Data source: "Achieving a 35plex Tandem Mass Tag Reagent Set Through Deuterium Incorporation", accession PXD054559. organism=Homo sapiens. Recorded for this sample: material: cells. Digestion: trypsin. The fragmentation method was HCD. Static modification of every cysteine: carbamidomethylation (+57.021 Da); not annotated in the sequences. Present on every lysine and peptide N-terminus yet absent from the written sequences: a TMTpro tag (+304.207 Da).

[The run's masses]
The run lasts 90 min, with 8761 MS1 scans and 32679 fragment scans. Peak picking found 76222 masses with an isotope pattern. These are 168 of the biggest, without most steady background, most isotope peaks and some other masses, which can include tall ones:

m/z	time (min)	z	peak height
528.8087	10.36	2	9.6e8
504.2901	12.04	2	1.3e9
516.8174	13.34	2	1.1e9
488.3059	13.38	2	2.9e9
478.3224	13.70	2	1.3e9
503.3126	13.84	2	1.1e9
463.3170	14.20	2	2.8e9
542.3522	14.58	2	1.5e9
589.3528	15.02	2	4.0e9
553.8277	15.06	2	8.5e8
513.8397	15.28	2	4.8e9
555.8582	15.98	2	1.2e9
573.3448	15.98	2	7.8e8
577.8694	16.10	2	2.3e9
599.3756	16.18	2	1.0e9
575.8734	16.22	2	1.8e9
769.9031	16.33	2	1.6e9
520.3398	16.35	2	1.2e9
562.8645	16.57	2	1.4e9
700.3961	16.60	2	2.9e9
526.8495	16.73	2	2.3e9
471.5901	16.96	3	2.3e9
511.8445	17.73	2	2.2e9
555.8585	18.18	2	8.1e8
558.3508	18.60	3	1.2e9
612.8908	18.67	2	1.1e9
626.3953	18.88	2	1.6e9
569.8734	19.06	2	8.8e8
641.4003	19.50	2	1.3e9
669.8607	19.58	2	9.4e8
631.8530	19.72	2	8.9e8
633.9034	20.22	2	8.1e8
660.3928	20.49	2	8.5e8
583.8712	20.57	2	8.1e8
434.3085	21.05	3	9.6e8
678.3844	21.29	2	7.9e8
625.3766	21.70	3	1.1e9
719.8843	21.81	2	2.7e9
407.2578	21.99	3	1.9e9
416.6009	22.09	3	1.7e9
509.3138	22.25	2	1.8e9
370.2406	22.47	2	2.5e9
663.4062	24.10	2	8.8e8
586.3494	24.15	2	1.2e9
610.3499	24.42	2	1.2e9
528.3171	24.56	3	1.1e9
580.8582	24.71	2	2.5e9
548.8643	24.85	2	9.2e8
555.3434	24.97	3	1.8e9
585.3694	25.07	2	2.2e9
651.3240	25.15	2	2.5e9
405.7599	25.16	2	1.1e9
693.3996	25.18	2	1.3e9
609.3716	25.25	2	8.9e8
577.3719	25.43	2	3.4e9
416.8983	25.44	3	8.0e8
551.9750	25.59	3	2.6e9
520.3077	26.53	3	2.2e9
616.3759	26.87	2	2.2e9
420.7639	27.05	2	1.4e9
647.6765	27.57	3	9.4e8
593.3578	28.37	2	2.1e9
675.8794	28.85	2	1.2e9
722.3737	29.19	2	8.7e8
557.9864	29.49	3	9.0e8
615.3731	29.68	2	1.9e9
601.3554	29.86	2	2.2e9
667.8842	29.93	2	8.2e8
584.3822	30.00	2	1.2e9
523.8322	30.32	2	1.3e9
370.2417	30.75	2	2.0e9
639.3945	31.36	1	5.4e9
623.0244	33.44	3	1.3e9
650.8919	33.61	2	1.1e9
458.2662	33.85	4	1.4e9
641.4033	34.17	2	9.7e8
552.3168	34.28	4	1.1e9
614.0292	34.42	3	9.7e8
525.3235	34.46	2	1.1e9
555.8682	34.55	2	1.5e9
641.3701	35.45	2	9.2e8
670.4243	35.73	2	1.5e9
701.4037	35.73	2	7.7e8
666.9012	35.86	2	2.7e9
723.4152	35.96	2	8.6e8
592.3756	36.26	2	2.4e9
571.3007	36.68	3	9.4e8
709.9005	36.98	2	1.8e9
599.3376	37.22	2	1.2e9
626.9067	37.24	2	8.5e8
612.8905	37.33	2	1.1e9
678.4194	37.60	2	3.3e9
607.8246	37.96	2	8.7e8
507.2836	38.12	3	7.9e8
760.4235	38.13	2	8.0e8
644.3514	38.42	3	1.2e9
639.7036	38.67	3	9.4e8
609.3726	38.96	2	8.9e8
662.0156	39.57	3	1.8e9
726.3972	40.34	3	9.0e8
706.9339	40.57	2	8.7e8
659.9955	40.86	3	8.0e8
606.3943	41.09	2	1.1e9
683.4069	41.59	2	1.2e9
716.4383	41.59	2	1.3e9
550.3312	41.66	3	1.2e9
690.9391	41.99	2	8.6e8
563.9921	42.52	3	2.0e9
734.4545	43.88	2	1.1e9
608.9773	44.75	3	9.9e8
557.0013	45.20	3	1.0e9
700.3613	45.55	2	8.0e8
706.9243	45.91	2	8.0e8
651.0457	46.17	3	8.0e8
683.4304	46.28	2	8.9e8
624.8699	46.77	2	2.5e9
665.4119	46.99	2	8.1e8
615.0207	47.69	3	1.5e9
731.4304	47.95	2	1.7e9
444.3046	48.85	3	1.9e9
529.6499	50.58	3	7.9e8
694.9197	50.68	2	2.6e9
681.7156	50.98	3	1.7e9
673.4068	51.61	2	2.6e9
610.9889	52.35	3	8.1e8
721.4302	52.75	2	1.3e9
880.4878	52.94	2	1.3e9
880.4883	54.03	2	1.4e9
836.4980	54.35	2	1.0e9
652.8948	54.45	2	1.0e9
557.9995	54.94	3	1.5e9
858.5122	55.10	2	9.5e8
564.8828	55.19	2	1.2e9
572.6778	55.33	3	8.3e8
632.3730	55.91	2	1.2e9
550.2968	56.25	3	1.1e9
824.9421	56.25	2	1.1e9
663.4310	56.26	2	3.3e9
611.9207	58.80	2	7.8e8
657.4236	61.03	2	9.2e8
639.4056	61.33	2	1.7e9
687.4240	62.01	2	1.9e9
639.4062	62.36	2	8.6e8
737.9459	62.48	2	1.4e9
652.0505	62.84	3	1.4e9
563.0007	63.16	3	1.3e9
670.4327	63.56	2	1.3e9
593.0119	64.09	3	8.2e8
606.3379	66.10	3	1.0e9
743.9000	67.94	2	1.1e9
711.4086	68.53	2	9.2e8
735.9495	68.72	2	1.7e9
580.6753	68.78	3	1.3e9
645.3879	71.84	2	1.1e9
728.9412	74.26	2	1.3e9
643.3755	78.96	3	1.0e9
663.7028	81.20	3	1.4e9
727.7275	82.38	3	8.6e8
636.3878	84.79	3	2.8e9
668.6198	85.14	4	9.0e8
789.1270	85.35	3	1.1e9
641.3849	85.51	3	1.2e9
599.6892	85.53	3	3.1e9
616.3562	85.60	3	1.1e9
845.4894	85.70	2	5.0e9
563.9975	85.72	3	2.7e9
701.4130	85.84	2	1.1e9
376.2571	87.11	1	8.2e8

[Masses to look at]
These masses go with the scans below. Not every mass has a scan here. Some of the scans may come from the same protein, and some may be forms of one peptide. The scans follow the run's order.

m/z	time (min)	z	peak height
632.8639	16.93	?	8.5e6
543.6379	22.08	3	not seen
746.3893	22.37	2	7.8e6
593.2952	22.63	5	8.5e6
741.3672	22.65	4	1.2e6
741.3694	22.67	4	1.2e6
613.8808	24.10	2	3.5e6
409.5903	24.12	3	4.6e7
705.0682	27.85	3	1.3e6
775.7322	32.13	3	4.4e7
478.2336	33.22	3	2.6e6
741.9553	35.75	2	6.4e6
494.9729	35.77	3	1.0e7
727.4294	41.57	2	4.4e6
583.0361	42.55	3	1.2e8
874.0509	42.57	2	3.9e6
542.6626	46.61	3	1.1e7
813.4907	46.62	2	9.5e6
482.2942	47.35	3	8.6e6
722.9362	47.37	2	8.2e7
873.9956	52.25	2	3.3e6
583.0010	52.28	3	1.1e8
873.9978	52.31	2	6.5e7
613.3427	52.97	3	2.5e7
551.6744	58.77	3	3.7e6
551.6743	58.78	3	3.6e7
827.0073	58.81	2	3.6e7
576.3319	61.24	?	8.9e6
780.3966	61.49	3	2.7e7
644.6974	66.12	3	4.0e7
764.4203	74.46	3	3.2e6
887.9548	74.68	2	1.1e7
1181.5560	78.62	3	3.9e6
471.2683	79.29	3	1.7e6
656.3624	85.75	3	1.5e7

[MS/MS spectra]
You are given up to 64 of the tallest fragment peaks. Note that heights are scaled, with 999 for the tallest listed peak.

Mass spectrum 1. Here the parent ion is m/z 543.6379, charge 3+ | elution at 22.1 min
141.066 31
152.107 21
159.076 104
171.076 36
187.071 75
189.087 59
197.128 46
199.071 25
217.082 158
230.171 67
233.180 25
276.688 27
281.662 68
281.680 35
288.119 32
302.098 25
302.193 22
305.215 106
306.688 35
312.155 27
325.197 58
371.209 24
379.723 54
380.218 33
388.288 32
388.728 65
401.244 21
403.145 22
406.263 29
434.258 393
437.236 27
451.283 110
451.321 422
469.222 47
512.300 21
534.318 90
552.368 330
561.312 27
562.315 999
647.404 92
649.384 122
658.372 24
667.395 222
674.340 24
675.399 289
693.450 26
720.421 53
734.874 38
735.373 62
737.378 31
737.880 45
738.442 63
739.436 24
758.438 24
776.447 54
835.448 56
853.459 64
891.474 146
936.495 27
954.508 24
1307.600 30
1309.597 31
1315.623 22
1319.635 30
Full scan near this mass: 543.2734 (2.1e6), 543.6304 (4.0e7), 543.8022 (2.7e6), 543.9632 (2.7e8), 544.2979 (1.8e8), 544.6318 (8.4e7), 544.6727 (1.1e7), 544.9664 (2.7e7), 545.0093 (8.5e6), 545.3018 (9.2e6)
Peptide: EQLTDADTK (99%)
From: Bromodomain adjacent to zinc finger domain protein 1A (BAZ1A, Q9NRL2)
Peak annotations: 451.321 is y1, 552.368 is y2, 276.688 is y2++, 667.395 is y3, 853.459 is y5, 954.508 is y6, 434.258 is b1, 562.315 is b2, 675.399 is b3, 776.447 is b4, 891.474 is b5, 649.384 is y3-H2O, 325.197 is y3-H2O++, 720.421 is y4-H2O, 835.448 is y5-H2O, 936.495 is y6-H2O, 658.372 is b3-NH3, 758.438 is b4-H2O, 406.263 is a1, 534.318 is a2, 647.404 is a3, 159.076 is internal DA-CO, 187.071 is internal DA, 189.087 is internal TD-CO, 199.071 is internal TD-H2O, 217.082 is internal TD, 288.119 is internal TDA, 302.098 is internal DAD, 403.145 is internal TDAD, 305.215 is intact tag

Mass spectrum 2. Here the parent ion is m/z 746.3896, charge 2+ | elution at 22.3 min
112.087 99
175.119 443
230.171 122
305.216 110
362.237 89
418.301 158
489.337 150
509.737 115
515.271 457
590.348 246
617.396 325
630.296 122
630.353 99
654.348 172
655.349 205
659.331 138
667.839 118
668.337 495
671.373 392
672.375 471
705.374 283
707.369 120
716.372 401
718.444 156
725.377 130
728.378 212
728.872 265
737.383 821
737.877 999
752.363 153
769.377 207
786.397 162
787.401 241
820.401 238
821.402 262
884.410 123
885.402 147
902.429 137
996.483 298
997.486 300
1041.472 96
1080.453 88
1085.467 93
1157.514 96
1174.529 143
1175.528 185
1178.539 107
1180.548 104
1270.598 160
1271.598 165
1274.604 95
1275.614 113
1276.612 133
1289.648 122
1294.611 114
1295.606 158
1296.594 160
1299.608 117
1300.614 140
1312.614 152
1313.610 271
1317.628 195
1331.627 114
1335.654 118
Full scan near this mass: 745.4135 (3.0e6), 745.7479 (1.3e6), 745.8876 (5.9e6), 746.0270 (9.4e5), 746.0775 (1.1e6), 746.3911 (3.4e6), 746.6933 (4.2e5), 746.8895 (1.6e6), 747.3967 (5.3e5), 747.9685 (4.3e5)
Peptide: GLDDDRGPWR selected as M+1 (99%)
From: Eukaryotic translation initiation factor 3 subunit A (EIF3A, Q14152)
Peak annotations: 175.119 is y1, 515.271 is y4, 671.373 is y5, 786.397 is y6, 362.237 is b1, 590.348 is b3, 705.374 is b4, 820.401 is b5, 654.348 is y5-NH3, 769.377 is y6-NH3, 112.087 is R-NH3 immonium, 305.216 is intact tag, 655.349 is y5-NH3 iso1, 672.375 is y5 iso1, 787.401 is y6 iso1, 821.402 is b5 iso1

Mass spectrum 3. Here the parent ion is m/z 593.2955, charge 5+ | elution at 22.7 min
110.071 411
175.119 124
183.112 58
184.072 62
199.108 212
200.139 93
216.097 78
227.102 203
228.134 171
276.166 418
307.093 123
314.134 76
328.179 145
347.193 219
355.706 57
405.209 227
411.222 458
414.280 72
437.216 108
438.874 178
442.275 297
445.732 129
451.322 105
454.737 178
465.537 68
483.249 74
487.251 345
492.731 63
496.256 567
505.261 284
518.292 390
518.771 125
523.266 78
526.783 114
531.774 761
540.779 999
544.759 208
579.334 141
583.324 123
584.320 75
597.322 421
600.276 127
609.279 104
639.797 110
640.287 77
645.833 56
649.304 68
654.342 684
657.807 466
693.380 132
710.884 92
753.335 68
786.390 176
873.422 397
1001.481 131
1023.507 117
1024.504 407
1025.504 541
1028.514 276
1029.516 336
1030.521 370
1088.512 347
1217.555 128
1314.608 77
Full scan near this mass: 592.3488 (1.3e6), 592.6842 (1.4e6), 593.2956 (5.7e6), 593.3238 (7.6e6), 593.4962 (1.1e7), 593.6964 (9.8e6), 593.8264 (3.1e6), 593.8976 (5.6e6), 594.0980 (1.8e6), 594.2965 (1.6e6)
Peptide: HHNQSTAINLNNPESQSMHLETR (99%)
From: Eukaryotic translation initiation factor 3 subunit A (EIF3A, Q14152)
Peak annotations: 175.119 is y1, 276.166 is y2, 405.209 is y3, 518.292 is y4, 328.179 is y5++, 786.390 is y6, 873.422 is y7, 437.216 is y7++, 1001.481 is y8, 1088.512 is y9, 544.759 is y9++, 1217.555 is y10, 609.279 is y10++, 1314.608 is y11, 657.807 is y11++, 438.874 is y11+++, 442.275 is b1, 579.334 is b2, 693.380 is b3, 347.193 is b3++, 411.222 is b4++, 454.737 is b5++, 505.261 is b6++, 540.779 is b7++, 597.322 is b8++, 654.342 is b9++, 710.884 is b10++, 492.731 is y8-NH3++, 600.276 is y10-H2O++, 649.304 is y11-NH3++, 445.732 is b5-H2O++, 496.256 is b6-H2O++, 531.774 is b7-H2O++, 645.833 is b9-NH3++, 414.280 is a1, 199.108 is internal PE-CO, 200.139 is internal IN-CO, 216.097 is internal QS, 227.102 is internal PE, 228.134 is internal IN, 314.134 is internal PES, 110.071 is H immonium

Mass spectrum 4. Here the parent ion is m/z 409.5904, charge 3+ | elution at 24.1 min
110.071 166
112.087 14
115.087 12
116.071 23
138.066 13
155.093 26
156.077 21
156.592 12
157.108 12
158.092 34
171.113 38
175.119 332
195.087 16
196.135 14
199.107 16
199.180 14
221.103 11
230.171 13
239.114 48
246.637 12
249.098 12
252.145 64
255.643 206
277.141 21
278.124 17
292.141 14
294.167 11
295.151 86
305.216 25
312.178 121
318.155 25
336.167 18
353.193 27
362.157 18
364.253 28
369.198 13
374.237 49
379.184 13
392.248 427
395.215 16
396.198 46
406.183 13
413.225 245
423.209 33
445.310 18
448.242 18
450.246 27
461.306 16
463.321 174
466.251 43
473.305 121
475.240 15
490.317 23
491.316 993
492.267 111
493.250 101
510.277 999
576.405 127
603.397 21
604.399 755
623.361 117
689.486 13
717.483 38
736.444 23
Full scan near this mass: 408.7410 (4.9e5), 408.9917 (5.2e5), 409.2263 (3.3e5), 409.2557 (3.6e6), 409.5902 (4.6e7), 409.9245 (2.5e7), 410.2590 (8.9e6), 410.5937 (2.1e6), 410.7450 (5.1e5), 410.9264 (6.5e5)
Peptide: SVLLPTHR (99%)
From: RNA demethylase ALKBH5 (ALKBH5, Q6P6C2)
Peak annotations: 175.119 is y1, 312.178 is y2, 156.592 is y2++, 413.225 is y3, 510.277 is y4, 255.643 is y4++, 623.361 is y5, 736.444 is y6, 392.248 is b1, 491.316 is b2, 604.399 is b3, 717.483 is b4, 157.108 is y1-H2O, 158.092 is y1-NH3, 294.167 is y2-H2O, 295.151 is y2-NH3, 395.215 is y3-H2O, 396.198 is y3-NH3, 492.267 is y4-H2O, 493.250 is y4-NH3, 246.637 is y4-H2O++, 473.305 is b2-H2O, 364.253 is a1, 463.321 is a2, 576.405 is a3, 689.486 is a4, 171.113 is internal PT-CO, 199.107 is internal PT, 221.103 is internal TH-H2O, 239.114 is internal TH, 318.155 is internal PTH-H2O, 336.167 is internal PTH, 110.071 is H immonium, 112.087 is R-NH3 immonium, 305.216 is intact tag

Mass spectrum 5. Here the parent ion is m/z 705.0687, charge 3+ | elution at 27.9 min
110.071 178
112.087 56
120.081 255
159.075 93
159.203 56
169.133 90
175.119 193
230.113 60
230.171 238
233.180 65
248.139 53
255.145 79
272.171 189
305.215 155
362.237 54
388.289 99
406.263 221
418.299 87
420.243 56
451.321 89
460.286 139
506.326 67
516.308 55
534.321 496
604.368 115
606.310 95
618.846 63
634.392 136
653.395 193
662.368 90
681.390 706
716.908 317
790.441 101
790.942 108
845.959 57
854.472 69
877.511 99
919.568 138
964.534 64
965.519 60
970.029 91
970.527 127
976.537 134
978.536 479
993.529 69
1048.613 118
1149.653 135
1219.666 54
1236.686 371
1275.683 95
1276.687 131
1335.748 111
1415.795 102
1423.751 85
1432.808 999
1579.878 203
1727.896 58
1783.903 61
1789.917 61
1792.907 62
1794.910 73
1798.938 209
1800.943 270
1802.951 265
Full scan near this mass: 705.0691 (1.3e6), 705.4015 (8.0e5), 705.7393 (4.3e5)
Peptide: TQFPVSTESQKPR (99%)
From: BBSome complex member BBS4 (BBS4, Q96RK4)
Peak annotations: 175.119 is y1, 272.171 is y2, 919.568 is y5, 460.286 is y5++, 1048.613 is y6, 1149.653 is y7, 1236.686 is y8, 618.846 is y8++, 1335.748 is y9, 1432.808 is y10, 716.908 is y10++, 1579.878 is y11, 790.441 is y11++, 854.472 is y12++, 406.263 is b1, 534.321 is b2, 681.390 is b3, 877.511 is b5, 964.534 is b6, 255.145 is y2-NH3, 1219.666 is y8-NH3, 845.959 is y12-NH3++, 516.308 is b2-H2O, 506.326 is a2, 653.395 is a3, 112.087 is R-NH3 immonium, 120.081 is F immonium, 305.215 is intact tag, 790.942 is y11++ iso1

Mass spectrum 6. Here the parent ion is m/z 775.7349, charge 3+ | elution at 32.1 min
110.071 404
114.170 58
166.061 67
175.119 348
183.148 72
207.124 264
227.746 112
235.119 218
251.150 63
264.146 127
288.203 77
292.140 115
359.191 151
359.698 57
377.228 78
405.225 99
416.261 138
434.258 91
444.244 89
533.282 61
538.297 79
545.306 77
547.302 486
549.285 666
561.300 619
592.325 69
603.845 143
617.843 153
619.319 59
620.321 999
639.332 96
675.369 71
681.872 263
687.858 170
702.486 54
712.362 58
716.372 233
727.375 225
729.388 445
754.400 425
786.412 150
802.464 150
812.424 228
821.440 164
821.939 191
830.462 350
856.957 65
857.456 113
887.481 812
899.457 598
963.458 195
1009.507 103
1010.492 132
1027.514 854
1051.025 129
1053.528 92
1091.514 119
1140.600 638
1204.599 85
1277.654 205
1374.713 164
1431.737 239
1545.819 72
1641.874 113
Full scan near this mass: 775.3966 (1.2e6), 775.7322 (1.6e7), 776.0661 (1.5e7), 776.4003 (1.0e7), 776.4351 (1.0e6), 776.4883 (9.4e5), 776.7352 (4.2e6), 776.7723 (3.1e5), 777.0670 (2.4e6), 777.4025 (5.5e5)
Peptide: EDAPIGPHLQSM[+15.9949]PSEQIR (99%)
From: Eukaryotic translation initiation factor 3 subunit A (EIF3A, Q14152)
Peak annotations: 175.119 is y1, 288.203 is y2, 416.261 is y3, 545.306 is y4, 729.388 is y6, 963.458 is y8, 1091.514 is y9, 1204.599 is y10, 434.258 is b1, 549.285 is b2, 620.321 is b3, 830.462 is b5, 887.481 is b6, 561.300 is b8++, 617.843 is b9++, 681.872 is b10++, 712.362 is y6-NH3, 812.424 is y7-CH4SO, 899.457 is y8-CH4SO, 1027.514 is y9-CH4SO, 1140.600 is y10-CH4SO, 1277.654 is y11-CH4SO, 1374.713 is y12-CH4SO, 1431.737 is y13-CH4SO, 1641.874 is y15-CH4SO, 1010.492 is b16-H2O++, 592.325 is a3, 802.464 is a5, 754.400 is parent-CH4SO+++, 207.124 is internal PH-CO, 235.119 is internal PH, 251.150 is internal HL, 292.140 is internal GPH, 405.225 is internal IGPH, 110.071 is H immonium

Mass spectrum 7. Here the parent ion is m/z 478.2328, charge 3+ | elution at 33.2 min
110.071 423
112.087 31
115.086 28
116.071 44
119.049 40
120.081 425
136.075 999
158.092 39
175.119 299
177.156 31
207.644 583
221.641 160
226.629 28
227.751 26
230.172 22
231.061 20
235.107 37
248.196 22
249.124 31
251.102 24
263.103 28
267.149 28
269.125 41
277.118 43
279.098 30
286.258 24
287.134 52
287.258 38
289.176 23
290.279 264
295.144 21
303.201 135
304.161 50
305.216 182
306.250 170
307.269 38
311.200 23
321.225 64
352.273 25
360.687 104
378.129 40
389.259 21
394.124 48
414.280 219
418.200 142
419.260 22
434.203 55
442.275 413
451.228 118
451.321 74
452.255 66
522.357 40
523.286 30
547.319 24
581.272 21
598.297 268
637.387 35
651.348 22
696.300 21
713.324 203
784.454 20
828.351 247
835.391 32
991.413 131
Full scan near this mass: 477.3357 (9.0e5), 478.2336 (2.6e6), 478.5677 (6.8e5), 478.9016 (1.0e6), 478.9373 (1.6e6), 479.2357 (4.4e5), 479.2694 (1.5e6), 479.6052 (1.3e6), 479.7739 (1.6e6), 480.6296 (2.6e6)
Peptide: HYDDFFER (99%)
From: Bromodomain adjacent to zinc finger domain protein 1A (BAZ1A, Q9NRL2)
Peak annotations: 175.119 is y1, 304.161 is y2, 451.228 is y3, 598.297 is y4, 713.324 is y5, 828.351 is y6, 991.413 is y7, 442.275 is b1, 221.641 is b1++, 360.687 is b3++, 835.391 is b4, 418.200 is b4++, 158.092 is y1-NH3, 287.134 is y2-NH3, 434.203 is y3-NH3, 581.272 is y4-NH3, 696.300 is y5-NH3, 414.280 is a1, 231.061 is internal DD, 235.107 is internal DF-CO, 249.124 is internal FE-CO, 251.102 is internal YD-CO, 263.103 is internal DF, 267.149 is internal FF-CO, 277.118 is internal FE, 279.098 is internal YD, 295.144 is internal FF, 378.129 is internal DDF, 394.124 is internal YDD, 110.071 is H immonium, 112.087 is R-NH3 immonium, 120.081 is F immonium, 136.075 is Y immonium, 305.216 is intact tag

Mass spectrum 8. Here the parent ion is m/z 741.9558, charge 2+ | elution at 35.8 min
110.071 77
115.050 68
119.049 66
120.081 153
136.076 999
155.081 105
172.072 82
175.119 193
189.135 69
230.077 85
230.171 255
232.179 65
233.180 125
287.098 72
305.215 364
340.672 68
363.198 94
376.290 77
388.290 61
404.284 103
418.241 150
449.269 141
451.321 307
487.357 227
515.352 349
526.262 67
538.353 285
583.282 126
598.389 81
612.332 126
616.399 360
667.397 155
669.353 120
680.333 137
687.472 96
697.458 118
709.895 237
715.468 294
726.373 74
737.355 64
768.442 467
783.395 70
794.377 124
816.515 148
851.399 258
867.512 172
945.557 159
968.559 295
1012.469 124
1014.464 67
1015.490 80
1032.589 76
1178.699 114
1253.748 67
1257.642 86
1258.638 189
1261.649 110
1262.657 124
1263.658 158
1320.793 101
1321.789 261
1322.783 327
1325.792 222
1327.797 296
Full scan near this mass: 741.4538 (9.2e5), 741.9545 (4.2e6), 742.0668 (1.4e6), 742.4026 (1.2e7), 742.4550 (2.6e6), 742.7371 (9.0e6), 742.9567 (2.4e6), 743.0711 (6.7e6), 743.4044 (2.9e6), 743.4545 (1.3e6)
Peptide: PITVTESK (99%)
From: VPS35 endosomal protein-sorting factor-like (VPS35L, Q7Z3J2)
Peak annotations: 451.321 is y1, 538.353 is y2, 667.397 is y3, 768.442 is y4, 867.512 is y5, 968.559 is y6, 515.352 is b2, 616.399 is b3, 715.468 is b4, 816.515 is b5, 945.557 is b6, 1032.589 is b7, 598.389 is b3-H2O, 697.458 is b4-H2O, 487.357 is a2, 687.472 is a4, 305.215 is intact tag

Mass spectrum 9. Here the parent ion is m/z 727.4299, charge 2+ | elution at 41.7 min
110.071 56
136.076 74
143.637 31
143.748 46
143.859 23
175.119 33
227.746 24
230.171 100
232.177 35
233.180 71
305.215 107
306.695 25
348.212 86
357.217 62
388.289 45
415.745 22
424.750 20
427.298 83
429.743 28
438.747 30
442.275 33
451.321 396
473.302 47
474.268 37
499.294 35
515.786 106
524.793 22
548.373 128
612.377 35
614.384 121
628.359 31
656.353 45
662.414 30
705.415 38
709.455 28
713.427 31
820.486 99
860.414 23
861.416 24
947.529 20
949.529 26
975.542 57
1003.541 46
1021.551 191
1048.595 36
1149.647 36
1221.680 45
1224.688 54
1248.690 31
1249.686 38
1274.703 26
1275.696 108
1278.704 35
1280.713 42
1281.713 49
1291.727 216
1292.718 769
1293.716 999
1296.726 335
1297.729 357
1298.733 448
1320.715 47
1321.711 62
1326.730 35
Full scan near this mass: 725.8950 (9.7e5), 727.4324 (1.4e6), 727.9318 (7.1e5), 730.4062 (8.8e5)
Peptide: TVEALYK with a sodium ion in place of a proton (+21.982 Da) (unlocalised) (40%)
From: Solute carrier family 25 member 3 (SLC25A3, Q00325), if the peptide is right
Peak annotations: 451.321 is y1, 614.384 is y2, 949.529 is y5, 1048.595 is y6, 656.353 is b3, 1003.541 is b6, 709.455 is y3-H2O, 628.359 is a3, 975.542 is a6, 136.076 is Y immonium, 305.215 is intact tag

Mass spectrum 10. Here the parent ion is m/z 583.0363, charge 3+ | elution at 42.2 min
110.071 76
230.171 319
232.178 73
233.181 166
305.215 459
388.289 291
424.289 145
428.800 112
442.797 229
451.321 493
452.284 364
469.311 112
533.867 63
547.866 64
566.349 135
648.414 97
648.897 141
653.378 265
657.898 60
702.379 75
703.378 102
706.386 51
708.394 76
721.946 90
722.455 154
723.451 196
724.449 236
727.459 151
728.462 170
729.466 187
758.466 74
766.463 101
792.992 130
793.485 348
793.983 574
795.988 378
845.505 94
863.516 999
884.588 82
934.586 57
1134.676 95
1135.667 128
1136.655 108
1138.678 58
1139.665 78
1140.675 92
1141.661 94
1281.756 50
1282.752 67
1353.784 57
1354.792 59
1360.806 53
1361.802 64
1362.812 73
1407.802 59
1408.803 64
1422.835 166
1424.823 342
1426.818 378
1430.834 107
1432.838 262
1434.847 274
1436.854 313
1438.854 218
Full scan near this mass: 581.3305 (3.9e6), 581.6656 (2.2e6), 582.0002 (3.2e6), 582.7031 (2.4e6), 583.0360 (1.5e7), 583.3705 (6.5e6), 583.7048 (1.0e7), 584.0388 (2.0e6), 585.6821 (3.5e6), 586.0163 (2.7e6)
Peptide: FKPLSDK (99%)
From: Replication factor C subunit 4 (RFC4, P35249)
Peak annotations: 451.321 is y1, 566.349 is y2, 653.378 is y3, 766.463 is y4, 863.516 is y5, 648.414 is y6++, 452.284 is b1, 884.588 is b2, 442.797 is b2++, 547.866 is b4++, 648.897 is b6++, 845.505 is y5-H2O, 424.289 is a1, 305.215 is intact tag

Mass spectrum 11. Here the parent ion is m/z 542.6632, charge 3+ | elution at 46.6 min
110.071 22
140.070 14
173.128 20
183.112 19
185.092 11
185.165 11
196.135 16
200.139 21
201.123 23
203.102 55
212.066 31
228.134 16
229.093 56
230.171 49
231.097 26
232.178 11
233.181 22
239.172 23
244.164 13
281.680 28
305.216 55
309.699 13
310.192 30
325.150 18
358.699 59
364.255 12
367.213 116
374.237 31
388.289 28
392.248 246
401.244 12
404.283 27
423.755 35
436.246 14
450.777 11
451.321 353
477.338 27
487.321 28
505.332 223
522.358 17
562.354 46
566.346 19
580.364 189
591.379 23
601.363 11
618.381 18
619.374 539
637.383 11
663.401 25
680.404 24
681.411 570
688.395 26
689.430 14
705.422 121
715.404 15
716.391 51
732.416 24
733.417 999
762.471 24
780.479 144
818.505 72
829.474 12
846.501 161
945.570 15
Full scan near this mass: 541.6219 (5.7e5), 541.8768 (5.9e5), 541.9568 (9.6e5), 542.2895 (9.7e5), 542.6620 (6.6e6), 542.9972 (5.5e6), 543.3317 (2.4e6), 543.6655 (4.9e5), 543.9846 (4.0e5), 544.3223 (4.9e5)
Peptide: SINNLVTEK (99%)
From: Isoform 2 of SWI/SNF-related matrix-associated actin-dependent regulator of chromatin subfamily A containing DEAD/H box 1 (SMARCAD1, Q9H4L7-2)
Peak annotations: 451.321 is y1, 580.364 is y2, 681.411 is y3, 780.479 is y4, 392.248 is b1, 505.332 is b2, 619.374 is b3, 733.417 is b4, 846.501 is b5, 945.570 is b6, 562.354 is y2-H2O, 281.680 is y2-H2O++, 663.401 is y3-H2O, 762.471 is y4-H2O, 487.321 is b2-H2O, 601.363 is b3-H2O, 715.404 is b4-H2O, 716.391 is b4-NH3, 829.474 is b5-NH3, 364.255 is a1, 477.338 is a2, 591.379 is a3, 705.422 is a4, 818.505 is a5, 173.128 is internal VT-CO, 183.112 is internal VT-H2O, 200.139 is internal IN-CO, 201.123 is internal VT, 203.102 is internal TE-CO, 228.134 is internal IN, 229.093 is internal NN, 231.097 is internal TE, 305.216 is intact tag

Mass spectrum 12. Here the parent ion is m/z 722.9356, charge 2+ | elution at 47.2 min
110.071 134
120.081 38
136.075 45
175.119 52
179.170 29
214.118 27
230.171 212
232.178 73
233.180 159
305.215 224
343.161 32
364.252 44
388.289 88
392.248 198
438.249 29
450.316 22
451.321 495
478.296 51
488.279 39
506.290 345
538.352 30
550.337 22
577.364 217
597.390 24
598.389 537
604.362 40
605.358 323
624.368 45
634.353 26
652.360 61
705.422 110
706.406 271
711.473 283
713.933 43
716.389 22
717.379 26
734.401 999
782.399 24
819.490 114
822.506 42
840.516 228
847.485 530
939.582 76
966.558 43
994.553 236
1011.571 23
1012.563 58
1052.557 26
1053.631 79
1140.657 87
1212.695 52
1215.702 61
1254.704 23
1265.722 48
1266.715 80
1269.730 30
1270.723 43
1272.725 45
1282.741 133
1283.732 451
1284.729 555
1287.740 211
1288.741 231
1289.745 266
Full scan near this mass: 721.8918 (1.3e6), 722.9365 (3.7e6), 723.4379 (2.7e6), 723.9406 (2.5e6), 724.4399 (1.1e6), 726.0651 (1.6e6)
Peptide: SNVEIFK (99%)
From: Protein SDA1 homolog (SDAD1, Q9NVU7)
Peak annotations: 451.321 is y1, 598.389 is y2, 711.473 is y3, 840.516 is y4, 939.582 is y5, 1053.631 is y6, 392.248 is b1, 506.290 is b2, 605.358 is b3, 734.401 is b4, 847.485 is b5, 994.553 is b6, 822.506 is y4-H2O, 488.279 is b2-H2O, 716.389 is b4-H2O, 717.379 is b4-NH3, 364.252 is a1, 478.296 is a2, 577.364 is a3, 706.406 is a4, 819.490 is a5, 966.558 is a6, 713.933 is parent-H2O++, 214.118 is internal NV, 343.161 is internal NVE, 120.081 is F immonium, 305.215 is intact tag

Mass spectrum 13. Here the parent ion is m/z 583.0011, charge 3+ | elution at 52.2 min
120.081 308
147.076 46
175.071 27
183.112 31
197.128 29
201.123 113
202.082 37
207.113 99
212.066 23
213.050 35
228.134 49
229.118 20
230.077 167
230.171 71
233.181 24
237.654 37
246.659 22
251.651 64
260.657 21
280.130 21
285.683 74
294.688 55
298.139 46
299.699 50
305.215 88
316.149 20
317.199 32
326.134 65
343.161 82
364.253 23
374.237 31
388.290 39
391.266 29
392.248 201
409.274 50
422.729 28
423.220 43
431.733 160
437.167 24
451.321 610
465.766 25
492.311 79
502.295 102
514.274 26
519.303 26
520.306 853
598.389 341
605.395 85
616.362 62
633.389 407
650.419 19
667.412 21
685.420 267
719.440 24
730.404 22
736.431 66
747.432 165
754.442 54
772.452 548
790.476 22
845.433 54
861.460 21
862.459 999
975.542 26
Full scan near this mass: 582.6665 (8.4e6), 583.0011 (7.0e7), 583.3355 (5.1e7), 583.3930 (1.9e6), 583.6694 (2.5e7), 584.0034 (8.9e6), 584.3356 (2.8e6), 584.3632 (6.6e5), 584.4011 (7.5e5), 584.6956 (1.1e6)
Peptide: SQLNDISSFK (99%)
From: DCN1-like protein 5 (DCUN1D5, Q9BTE7)
Peak annotations: 451.321 is y1, 598.389 is y2, 299.699 is y2++, 685.420 is y3, 772.452 is y4, 392.248 is b1, 520.306 is b2, 633.389 is b3, 747.432 is b4, 862.459 is b5, 975.542 is b6, 667.412 is y3-H2O, 754.442 is y4-H2O, 502.295 is b2-H2O, 616.362 is b3-NH3, 730.404 is b4-NH3, 845.433 is b5-NH3, 364.253 is a1, 492.311 is a2, 605.395 is a3, 719.440 is a4, 147.076 is internal SS-CO, 175.071 is internal SS, 183.112 is internal IS-H2O, 201.123 is internal IS, 202.082 is internal ND-CO, 228.134 is internal LN, 229.118 is internal DI, 230.077 is internal ND, 298.139 is internal DIS-H2O, 316.149 is internal DIS, 343.161 is internal LND, 120.081 is F immonium, 305.215 is intact tag

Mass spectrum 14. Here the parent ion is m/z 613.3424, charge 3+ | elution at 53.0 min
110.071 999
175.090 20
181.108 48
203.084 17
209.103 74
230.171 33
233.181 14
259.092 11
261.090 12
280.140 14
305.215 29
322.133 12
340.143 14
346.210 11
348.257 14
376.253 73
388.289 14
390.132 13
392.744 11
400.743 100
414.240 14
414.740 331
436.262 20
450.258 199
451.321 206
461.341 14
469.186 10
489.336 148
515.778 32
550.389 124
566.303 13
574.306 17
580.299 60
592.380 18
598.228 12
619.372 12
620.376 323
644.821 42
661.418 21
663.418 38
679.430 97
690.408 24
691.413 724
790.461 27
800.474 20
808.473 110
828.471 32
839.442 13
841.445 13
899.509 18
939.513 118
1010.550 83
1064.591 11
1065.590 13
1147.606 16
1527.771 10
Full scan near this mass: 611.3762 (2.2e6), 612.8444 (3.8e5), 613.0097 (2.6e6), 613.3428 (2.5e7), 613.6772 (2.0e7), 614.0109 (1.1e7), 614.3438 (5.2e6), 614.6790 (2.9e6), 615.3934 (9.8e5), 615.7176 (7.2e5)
Peptide: ALMAHAMEEVK (99%)
From: KH domain-containing, RNA-binding, signal transduction-associated protein 1 (KHDRBS1, Q07666)
Peak annotations: 451.321 is y1, 550.389 is y2, 679.430 is y3, 808.473 is y4, 939.513 is y5, 1010.550 is y6, 1147.606 is y7, 574.306 is y7++, 376.253 is b1, 489.336 is b2, 620.376 is b3, 691.413 is b4, 828.471 is b5, 414.740 is b5++, 899.509 is b6, 450.258 is b6++, 515.778 is b7++, 580.299 is b8++, 644.821 is b9++, 661.418 is y3-H2O, 790.461 is y4-H2O, 348.257 is a1, 461.341 is a2, 592.380 is a3, 663.418 is a4, 800.474 is a5, 175.090 is internal MA-CO, 181.108 is internal AH-CO, 203.084 is internal MA, 209.103 is internal AH, 259.092 is internal EE, 261.090 is internal ME, 280.140 is internal AHA, 340.143 is internal MAH, 390.132 is internal MEE, 469.186 is internal HAME, 110.071 is H immonium, 305.215 is intact tag

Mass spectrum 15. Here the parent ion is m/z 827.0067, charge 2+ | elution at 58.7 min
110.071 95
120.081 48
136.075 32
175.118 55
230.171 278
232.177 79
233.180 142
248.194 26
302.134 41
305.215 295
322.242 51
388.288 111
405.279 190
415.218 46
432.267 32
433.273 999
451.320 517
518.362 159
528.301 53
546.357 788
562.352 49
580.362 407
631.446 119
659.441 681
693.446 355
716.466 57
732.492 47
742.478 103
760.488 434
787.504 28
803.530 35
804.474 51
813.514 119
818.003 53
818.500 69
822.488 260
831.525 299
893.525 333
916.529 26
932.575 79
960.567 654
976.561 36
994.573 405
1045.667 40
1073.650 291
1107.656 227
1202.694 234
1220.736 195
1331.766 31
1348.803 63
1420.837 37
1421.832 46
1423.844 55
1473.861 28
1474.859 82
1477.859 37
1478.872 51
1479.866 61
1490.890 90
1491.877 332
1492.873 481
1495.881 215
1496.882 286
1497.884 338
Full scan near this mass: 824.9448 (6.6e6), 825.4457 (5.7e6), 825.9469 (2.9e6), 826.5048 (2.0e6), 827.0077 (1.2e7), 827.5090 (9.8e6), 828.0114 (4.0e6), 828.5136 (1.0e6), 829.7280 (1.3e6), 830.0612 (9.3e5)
Peptide: QLLTAEIEK (99%)
From: KH domain-containing, RNA-binding, signal transduction-associated protein 1 (KHDRBS1, Q07666)
Peak annotations: 451.320 is y1, 580.362 is y2, 693.446 is y3, 822.488 is y4, 893.525 is y5, 994.573 is y6, 1107.656 is y7, 1220.736 is y8, 433.273 is b1, 546.357 is b2, 659.441 is b3, 760.488 is b4, 831.525 is b5, 960.567 is b6, 1073.650 is b7, 1202.694 is b8, 562.352 is y2-H2O, 804.474 is y4-H2O, 976.561 is y6-H2O, 742.478 is b4-H2O, 813.514 is b5-H2O, 405.279 is a1, 518.362 is a2, 631.446 is a3, 732.492 is a4, 803.530 is a5, 932.575 is a6, 818.003 is parent-H2O++, 818.500 is parent-NH3++, 302.134 is internal TAE, 415.218 is internal LTAE, 305.215 is intact tag

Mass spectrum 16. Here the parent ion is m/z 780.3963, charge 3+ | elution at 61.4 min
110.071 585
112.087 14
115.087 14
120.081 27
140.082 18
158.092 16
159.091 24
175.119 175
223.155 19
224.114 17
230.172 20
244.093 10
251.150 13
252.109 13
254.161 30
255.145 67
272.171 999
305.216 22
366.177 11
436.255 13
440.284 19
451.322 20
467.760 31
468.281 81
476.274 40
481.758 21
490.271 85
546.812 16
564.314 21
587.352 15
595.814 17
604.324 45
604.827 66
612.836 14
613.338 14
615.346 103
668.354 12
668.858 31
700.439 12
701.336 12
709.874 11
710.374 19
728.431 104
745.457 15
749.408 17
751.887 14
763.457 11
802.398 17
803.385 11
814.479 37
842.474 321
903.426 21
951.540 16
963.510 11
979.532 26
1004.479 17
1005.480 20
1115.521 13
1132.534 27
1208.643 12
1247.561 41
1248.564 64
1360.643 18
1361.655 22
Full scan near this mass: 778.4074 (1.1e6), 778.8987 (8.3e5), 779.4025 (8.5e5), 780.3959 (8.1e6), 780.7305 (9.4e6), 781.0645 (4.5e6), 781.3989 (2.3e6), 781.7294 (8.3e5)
Peptide: YFLNHIDQTTTWQDPR (99%)
From: Transcriptional coactivator YAP1 (YAP1, P46937)
Peak annotations: 175.119 is y1, 272.171 is y2, 701.336 is y5, 903.426 is y7, 1004.479 is y8, 1132.534 is y9, 1247.561 is y10, 1360.643 is y11, 468.281 is b1, 615.346 is b2, 728.431 is b3, 842.474 is b4, 979.532 is b5, 490.271 is b5++, 546.812 is b6++, 604.324 is b7++, 668.354 is b8++, 158.092 is y1-NH3, 254.161 is y2-H2O, 255.145 is y2-NH3, 1115.521 is y9-NH3, 481.758 is b5-NH3++, 595.814 is b7-NH3++, 709.874 is b9-H2O++, 440.284 is a1, 587.352 is a2, 700.439 is a3, 814.479 is a4, 951.540 is a5, 223.155 is internal HI-CO, 224.114 is internal NH-CO, 244.093 is internal DQ, 251.150 is internal HI, 252.109 is internal NH, 366.177 is internal HID, 110.071 is H immonium, 112.087 is R-NH3 immonium, 120.081 is F immonium, 159.091 is W immonium, 305.216 is intact tag, 604.827 is b7++ iso1, 710.374 is b9-H2O++ iso1, 1005.480 is y8 iso1, 1361.655 is y11 iso1

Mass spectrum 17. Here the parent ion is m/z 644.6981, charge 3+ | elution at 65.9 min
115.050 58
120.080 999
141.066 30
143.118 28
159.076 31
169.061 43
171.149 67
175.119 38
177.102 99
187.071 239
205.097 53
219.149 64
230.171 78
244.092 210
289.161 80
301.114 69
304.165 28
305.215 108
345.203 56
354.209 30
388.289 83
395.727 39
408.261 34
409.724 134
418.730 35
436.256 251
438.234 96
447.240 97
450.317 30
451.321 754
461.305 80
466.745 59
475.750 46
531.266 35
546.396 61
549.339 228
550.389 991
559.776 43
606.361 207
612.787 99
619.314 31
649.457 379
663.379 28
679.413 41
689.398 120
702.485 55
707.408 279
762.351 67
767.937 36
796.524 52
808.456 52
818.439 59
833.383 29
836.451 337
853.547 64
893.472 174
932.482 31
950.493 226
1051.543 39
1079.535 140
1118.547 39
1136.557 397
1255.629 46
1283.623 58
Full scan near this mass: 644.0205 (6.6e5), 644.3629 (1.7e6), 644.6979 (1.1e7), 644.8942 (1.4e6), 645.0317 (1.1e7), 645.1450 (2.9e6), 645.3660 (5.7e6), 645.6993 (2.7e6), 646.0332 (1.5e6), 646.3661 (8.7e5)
Peptide: MLGTEGGEGFVVK (99%)
From: Heterogeneous nuclear ribonucleoprotein H (HNRNPH1, P31943)
Peak annotations: 451.321 is y1, 550.389 is y2, 649.457 is y3, 796.524 is y4, 853.547 is y5, 436.256 is b1, 549.339 is b2, 606.361 is b3, 707.408 is b4, 836.451 is b5, 893.472 is b6, 950.493 is b7, 1079.535 is b8, 1136.557 is b9, 1283.623 is b10, 689.398 is b4-H2O, 818.439 is b5-H2O, 932.482 is b7-H2O, 1118.547 is b9-H2O, 408.261 is a1, 679.413 is a4, 808.456 is a5, 1051.543 is a8, 1255.629 is a10, 115.050 is internal GG, 141.066 is internal GT-H2O, 159.076 is internal GT, 169.061 is internal EG-H2O, 177.102 is internal GF-CO, 187.071 is internal EG, 205.097 is internal GF, 244.092 is internal EGG, 301.114 is internal GGEG, 304.165 is internal GFV, 120.080 is F immonium, 305.215 is intact tag

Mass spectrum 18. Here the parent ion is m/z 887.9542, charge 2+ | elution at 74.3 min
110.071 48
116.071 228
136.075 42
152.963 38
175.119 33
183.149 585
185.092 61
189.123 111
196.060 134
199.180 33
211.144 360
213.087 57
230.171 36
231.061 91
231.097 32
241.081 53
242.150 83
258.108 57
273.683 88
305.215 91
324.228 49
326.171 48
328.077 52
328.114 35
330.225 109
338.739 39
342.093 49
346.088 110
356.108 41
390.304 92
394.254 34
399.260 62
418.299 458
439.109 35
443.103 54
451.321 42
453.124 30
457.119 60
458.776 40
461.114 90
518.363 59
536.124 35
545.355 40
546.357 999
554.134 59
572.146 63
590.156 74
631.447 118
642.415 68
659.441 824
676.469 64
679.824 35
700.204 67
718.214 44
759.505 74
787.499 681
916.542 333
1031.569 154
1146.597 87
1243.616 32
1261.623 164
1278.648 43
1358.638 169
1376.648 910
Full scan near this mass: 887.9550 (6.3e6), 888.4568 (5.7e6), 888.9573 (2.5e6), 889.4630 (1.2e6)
Peptide: LQLQEDDDDPLIG (99%)
From: Bis(5'-adenosyl)-triphosphatase ENPP4 (ENPP4, Q9Y6X5)
Peak annotations: 189.123 is y2, 399.260 is y4, 418.299 is b1, 546.357 is b2, 659.441 is b3, 787.499 is b4, 916.542 is b5, 1031.569 is b6, 1146.597 is b7, 1261.623 is b8, 1376.648 is b9, 642.415 is b3-NH3, 1243.616 is b8-H2O, 1358.638 is b9-H2O, 390.304 is a1, 518.363 is a2, 631.447 is a3, 759.505 is a4, 183.149 is internal PL-CO, 185.092 is internal DP-CO, 211.144 is internal PL, 213.087 is internal DP, 231.061 is internal DD, 242.150 is internal QL, 258.108 is internal QE, 324.228 is internal PLI, 326.171 is internal DPL, 328.114 is internal DDP, 346.088 is internal DDD, 461.114 is internal DDDD, 305.215 is intact tag

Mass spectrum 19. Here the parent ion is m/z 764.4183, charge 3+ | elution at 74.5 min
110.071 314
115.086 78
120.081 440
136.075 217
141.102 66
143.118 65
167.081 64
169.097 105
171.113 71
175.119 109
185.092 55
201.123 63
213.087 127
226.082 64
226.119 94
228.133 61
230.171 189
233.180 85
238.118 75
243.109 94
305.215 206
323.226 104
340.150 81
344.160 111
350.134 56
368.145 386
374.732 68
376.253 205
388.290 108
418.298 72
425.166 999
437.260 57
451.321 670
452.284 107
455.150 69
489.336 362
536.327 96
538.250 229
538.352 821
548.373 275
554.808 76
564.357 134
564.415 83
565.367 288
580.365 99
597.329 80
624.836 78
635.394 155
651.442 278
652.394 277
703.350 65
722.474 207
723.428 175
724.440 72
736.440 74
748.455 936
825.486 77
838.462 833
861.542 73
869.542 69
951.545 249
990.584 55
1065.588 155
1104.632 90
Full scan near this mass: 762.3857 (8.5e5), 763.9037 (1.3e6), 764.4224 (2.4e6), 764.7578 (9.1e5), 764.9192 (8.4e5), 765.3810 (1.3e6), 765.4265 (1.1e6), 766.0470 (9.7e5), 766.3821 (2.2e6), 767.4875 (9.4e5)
Peptide: AIYADLNQNDFAISK (90%)
From: Fatty acyl-CoA reductase 2 (FAR2, Q96K12)
Peak annotations: 451.321 is y1, 538.352 is y2, 651.442 is y3, 722.474 is y4, 869.542 is y5, 376.253 is b1, 489.336 is b2, 652.394 is b3, 723.428 is b4, 838.462 is b5, 951.545 is b6, 1065.588 is b7, 201.123 is internal IS, 228.133 is internal LN, 243.109 is internal NQ, 350.134 is internal YAD, 120.081 is F immonium, 136.075 is Y immonium, 305.215 is intact tag

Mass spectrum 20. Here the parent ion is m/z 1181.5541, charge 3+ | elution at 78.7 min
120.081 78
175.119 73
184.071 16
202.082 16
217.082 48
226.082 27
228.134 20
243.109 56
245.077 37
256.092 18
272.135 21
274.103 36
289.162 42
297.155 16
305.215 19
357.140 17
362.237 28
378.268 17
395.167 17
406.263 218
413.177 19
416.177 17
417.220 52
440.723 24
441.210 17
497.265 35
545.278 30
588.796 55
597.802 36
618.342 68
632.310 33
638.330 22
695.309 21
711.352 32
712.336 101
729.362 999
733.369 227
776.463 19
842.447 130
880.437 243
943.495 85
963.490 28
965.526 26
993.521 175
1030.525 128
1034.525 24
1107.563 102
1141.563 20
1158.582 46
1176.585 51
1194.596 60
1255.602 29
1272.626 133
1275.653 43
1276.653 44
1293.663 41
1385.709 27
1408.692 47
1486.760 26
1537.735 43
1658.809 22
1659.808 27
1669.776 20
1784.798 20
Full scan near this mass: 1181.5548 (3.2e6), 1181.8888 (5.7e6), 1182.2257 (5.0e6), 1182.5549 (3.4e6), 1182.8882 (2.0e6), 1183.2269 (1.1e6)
Peptide: TPDDFLNSVDEMDTGDTINQSTLPSQQNR (99%)
From: Transcriptional coactivator YAP1 (YAP1, P46937)
Peak annotations: 175.119 is y1, 289.162 is y2, 417.220 is y3, 545.278 is y4, 632.310 is y5, 729.362 is y6, 842.447 is y7, 943.495 is y8, 1030.525 is y9, 1158.582 is y10, 1272.626 is y11, 1385.709 is y12, 1486.760 is y13, 1658.809 is y15, 406.263 is b1, 618.342 is b3, 733.369 is b4, 880.437 is b5, 993.521 is b6, 1107.563 is b7, 1194.596 is b8, 1293.663 is b9, 1408.692 is b10, 1537.735 is b11, 272.135 is y2-NH3, 711.352 is y6-H2O, 712.336 is y6-NH3, 1141.563 is y10-NH3, 1255.602 is y11-NH3, 1176.585 is b8-H2O, 1275.653 is b9-H2O, 378.268 is a1, 965.526 is a6, 184.071 is internal NS-H2O, 202.082 is internal NS, 217.082 is internal DT, 228.134 is internal LN, 243.109 is internal NQ, 245.077 is internal DE, 256.092 is internal DTG-H2O, 274.103 is internal DTG, 416.177 is internal NSVD, 441.210 is internal PSQQ, 120.081 is F immonium, 305.215 is intact tag, 1276.653 is b9-H2O iso1, 1659.808 is y15 iso1

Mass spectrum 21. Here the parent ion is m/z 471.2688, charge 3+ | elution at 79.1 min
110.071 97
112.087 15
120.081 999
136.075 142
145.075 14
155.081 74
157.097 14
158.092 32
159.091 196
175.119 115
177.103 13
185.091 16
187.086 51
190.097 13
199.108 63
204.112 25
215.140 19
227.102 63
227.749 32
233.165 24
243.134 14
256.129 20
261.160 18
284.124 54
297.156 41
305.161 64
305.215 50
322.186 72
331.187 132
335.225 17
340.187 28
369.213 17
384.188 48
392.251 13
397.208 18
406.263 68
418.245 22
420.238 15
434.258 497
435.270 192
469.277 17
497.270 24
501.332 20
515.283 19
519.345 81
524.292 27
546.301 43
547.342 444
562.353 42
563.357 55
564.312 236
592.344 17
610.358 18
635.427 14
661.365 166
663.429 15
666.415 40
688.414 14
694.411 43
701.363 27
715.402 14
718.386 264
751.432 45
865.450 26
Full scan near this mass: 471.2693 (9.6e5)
Peptide: ELFGPELFR (99%)
From: Replication factor C subunit 4 (RFC4, P35249)
Peak annotations: 175.119 is y1, 322.186 is y2, 435.270 is y3, 564.312 is y4, 661.365 is y5, 331.187 is y5++, 718.386 is y6, 865.450 is y7, 434.258 is b1, 547.342 is b2, 694.411 is b3, 751.432 is b4, 158.092 is y1-NH3, 305.161 is y2-NH3, 418.245 is y3-NH3, 546.301 is y4-H2O, 701.363 is y6-NH3, 406.263 is a1, 519.345 is a2, 666.415 is a3, 155.081 is internal GP, 199.108 is internal PE-CO, 215.140 is internal EL-CO, 227.102 is internal PE, 233.165 is internal LF-CO, 243.134 is internal EL, 261.160 is internal LF, 284.124 is internal GPE, 340.187 is internal PEL, 397.208 is internal GPEL, 112.087 is R-NH3 immonium, 120.081 is F immonium, 305.215 is intact tag

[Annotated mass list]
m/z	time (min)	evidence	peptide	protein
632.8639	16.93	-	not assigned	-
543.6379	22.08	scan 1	EQLTDADTK	BAZ1A
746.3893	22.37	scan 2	GLDDDRGPWR selected as M+1	EIF3A
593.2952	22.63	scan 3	HHNQSTAINLNNPESQSMHLETR	EIF3A
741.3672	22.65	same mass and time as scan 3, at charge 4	HHNQSTAINLNNPESQSMHLETR	EIF3A
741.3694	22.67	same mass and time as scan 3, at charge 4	HHNQSTAINLNNPESQSMHLETR	EIF3A
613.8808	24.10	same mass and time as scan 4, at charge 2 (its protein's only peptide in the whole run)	SVLLPTHR	ALKBH5 (rests on one peptide)
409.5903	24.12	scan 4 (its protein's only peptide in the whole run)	SVLLPTHR	ALKBH5 (rests on one peptide)
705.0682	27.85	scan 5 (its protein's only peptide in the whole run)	TQFPVSTESQKPR	BBS4 (rests on one peptide)
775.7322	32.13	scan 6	EDAPIGPHLQSM[+15.9949]PSEQIR	EIF3A
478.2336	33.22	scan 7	HYDDFFER	BAZ1A
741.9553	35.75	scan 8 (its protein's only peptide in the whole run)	PITVTESK	VPS35L (rests on one peptide)
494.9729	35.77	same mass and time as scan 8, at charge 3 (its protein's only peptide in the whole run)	PITVTESK	VPS35L (rests on one peptide)
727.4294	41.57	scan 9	TVEALYK and a sodium ion in place of a proton (+21.982 Da), position not fixed by the fragments (only a guess)	SLC25A3, if the peptide is right
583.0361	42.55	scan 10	FKPLSDK	RFC4
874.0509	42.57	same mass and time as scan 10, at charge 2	FKPLSDK	RFC4
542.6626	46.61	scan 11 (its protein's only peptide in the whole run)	SINNLVTEK	SMARCAD1 (rests on one peptide)
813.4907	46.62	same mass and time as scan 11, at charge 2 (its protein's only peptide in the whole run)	SINNLVTEK	SMARCAD1 (rests on one peptide)
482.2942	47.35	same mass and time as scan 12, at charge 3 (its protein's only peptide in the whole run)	SNVEIFK	SDAD1 (rests on one peptide)
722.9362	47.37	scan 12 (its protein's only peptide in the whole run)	SNVEIFK	SDAD1 (rests on one peptide)
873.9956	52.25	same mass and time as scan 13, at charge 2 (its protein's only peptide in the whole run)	SQLNDISSFK	DCUN1D5 (rests on one peptide)
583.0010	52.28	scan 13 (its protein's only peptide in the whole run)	SQLNDISSFK	DCUN1D5 (rests on one peptide)
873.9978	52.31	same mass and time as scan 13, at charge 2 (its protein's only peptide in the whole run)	SQLNDISSFK	DCUN1D5 (rests on one peptide)
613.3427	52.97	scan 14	ALMAHAMEEVK	KHDRBS1
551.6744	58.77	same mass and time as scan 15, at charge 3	QLLTAEIEK	KHDRBS1
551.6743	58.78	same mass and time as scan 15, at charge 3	QLLTAEIEK	KHDRBS1
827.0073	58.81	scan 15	QLLTAEIEK	KHDRBS1
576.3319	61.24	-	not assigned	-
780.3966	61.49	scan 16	YFLNHIDQTTTWQDPR	YAP1
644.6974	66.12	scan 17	MLGTEGGEGFVVK	HNRNPH1
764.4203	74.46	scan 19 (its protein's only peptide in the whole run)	AIYADLNQNDFAISK	FAR2 (rests on one peptide)
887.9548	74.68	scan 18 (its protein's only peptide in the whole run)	LQLQEDDDDPLIG	ENPP4 (rests on one peptide)
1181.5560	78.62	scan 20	TPDDFLNSVDEMDTGDTINQSTLPSQQNR	YAP1
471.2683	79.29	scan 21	ELFGPELFR	RFC4
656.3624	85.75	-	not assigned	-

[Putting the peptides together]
- Scans 1 and 7: 2 peptides of Bromodomain adjacent to zinc finger domain protein 1A (BAZ1A, Q9NRL2). These scans cover residues 36-43 and 495-503 of its 1556 residues.
- Scans 2, 3 and 6: 3 peptides of Eukaryotic translation initiation factor 3 subunit A (EIF3A, Q14152). These scans cover residues 211-233, 503-520 and 1112-1121 of its 1382 residues.
- Scans 10 and 21: 2 peptides of Replication factor C subunit 4 (RFC4, P35249). These scans cover residues 94-102 and 199-205 of its 363 residues.
- Scans 14 and 15: 2 peptides of KH domain-containing, RNA-binding, signal transduction-associated protein 1 (KHDRBS1, Q07666). These scans cover residues 123-131 and 242-252 of its 443 residues.
- Scans 16 and 20: 2 peptides of Transcriptional coactivator YAP1 (YAP1, P46937). These scans cover residues 188-203 and 412-440 of its 504 residues.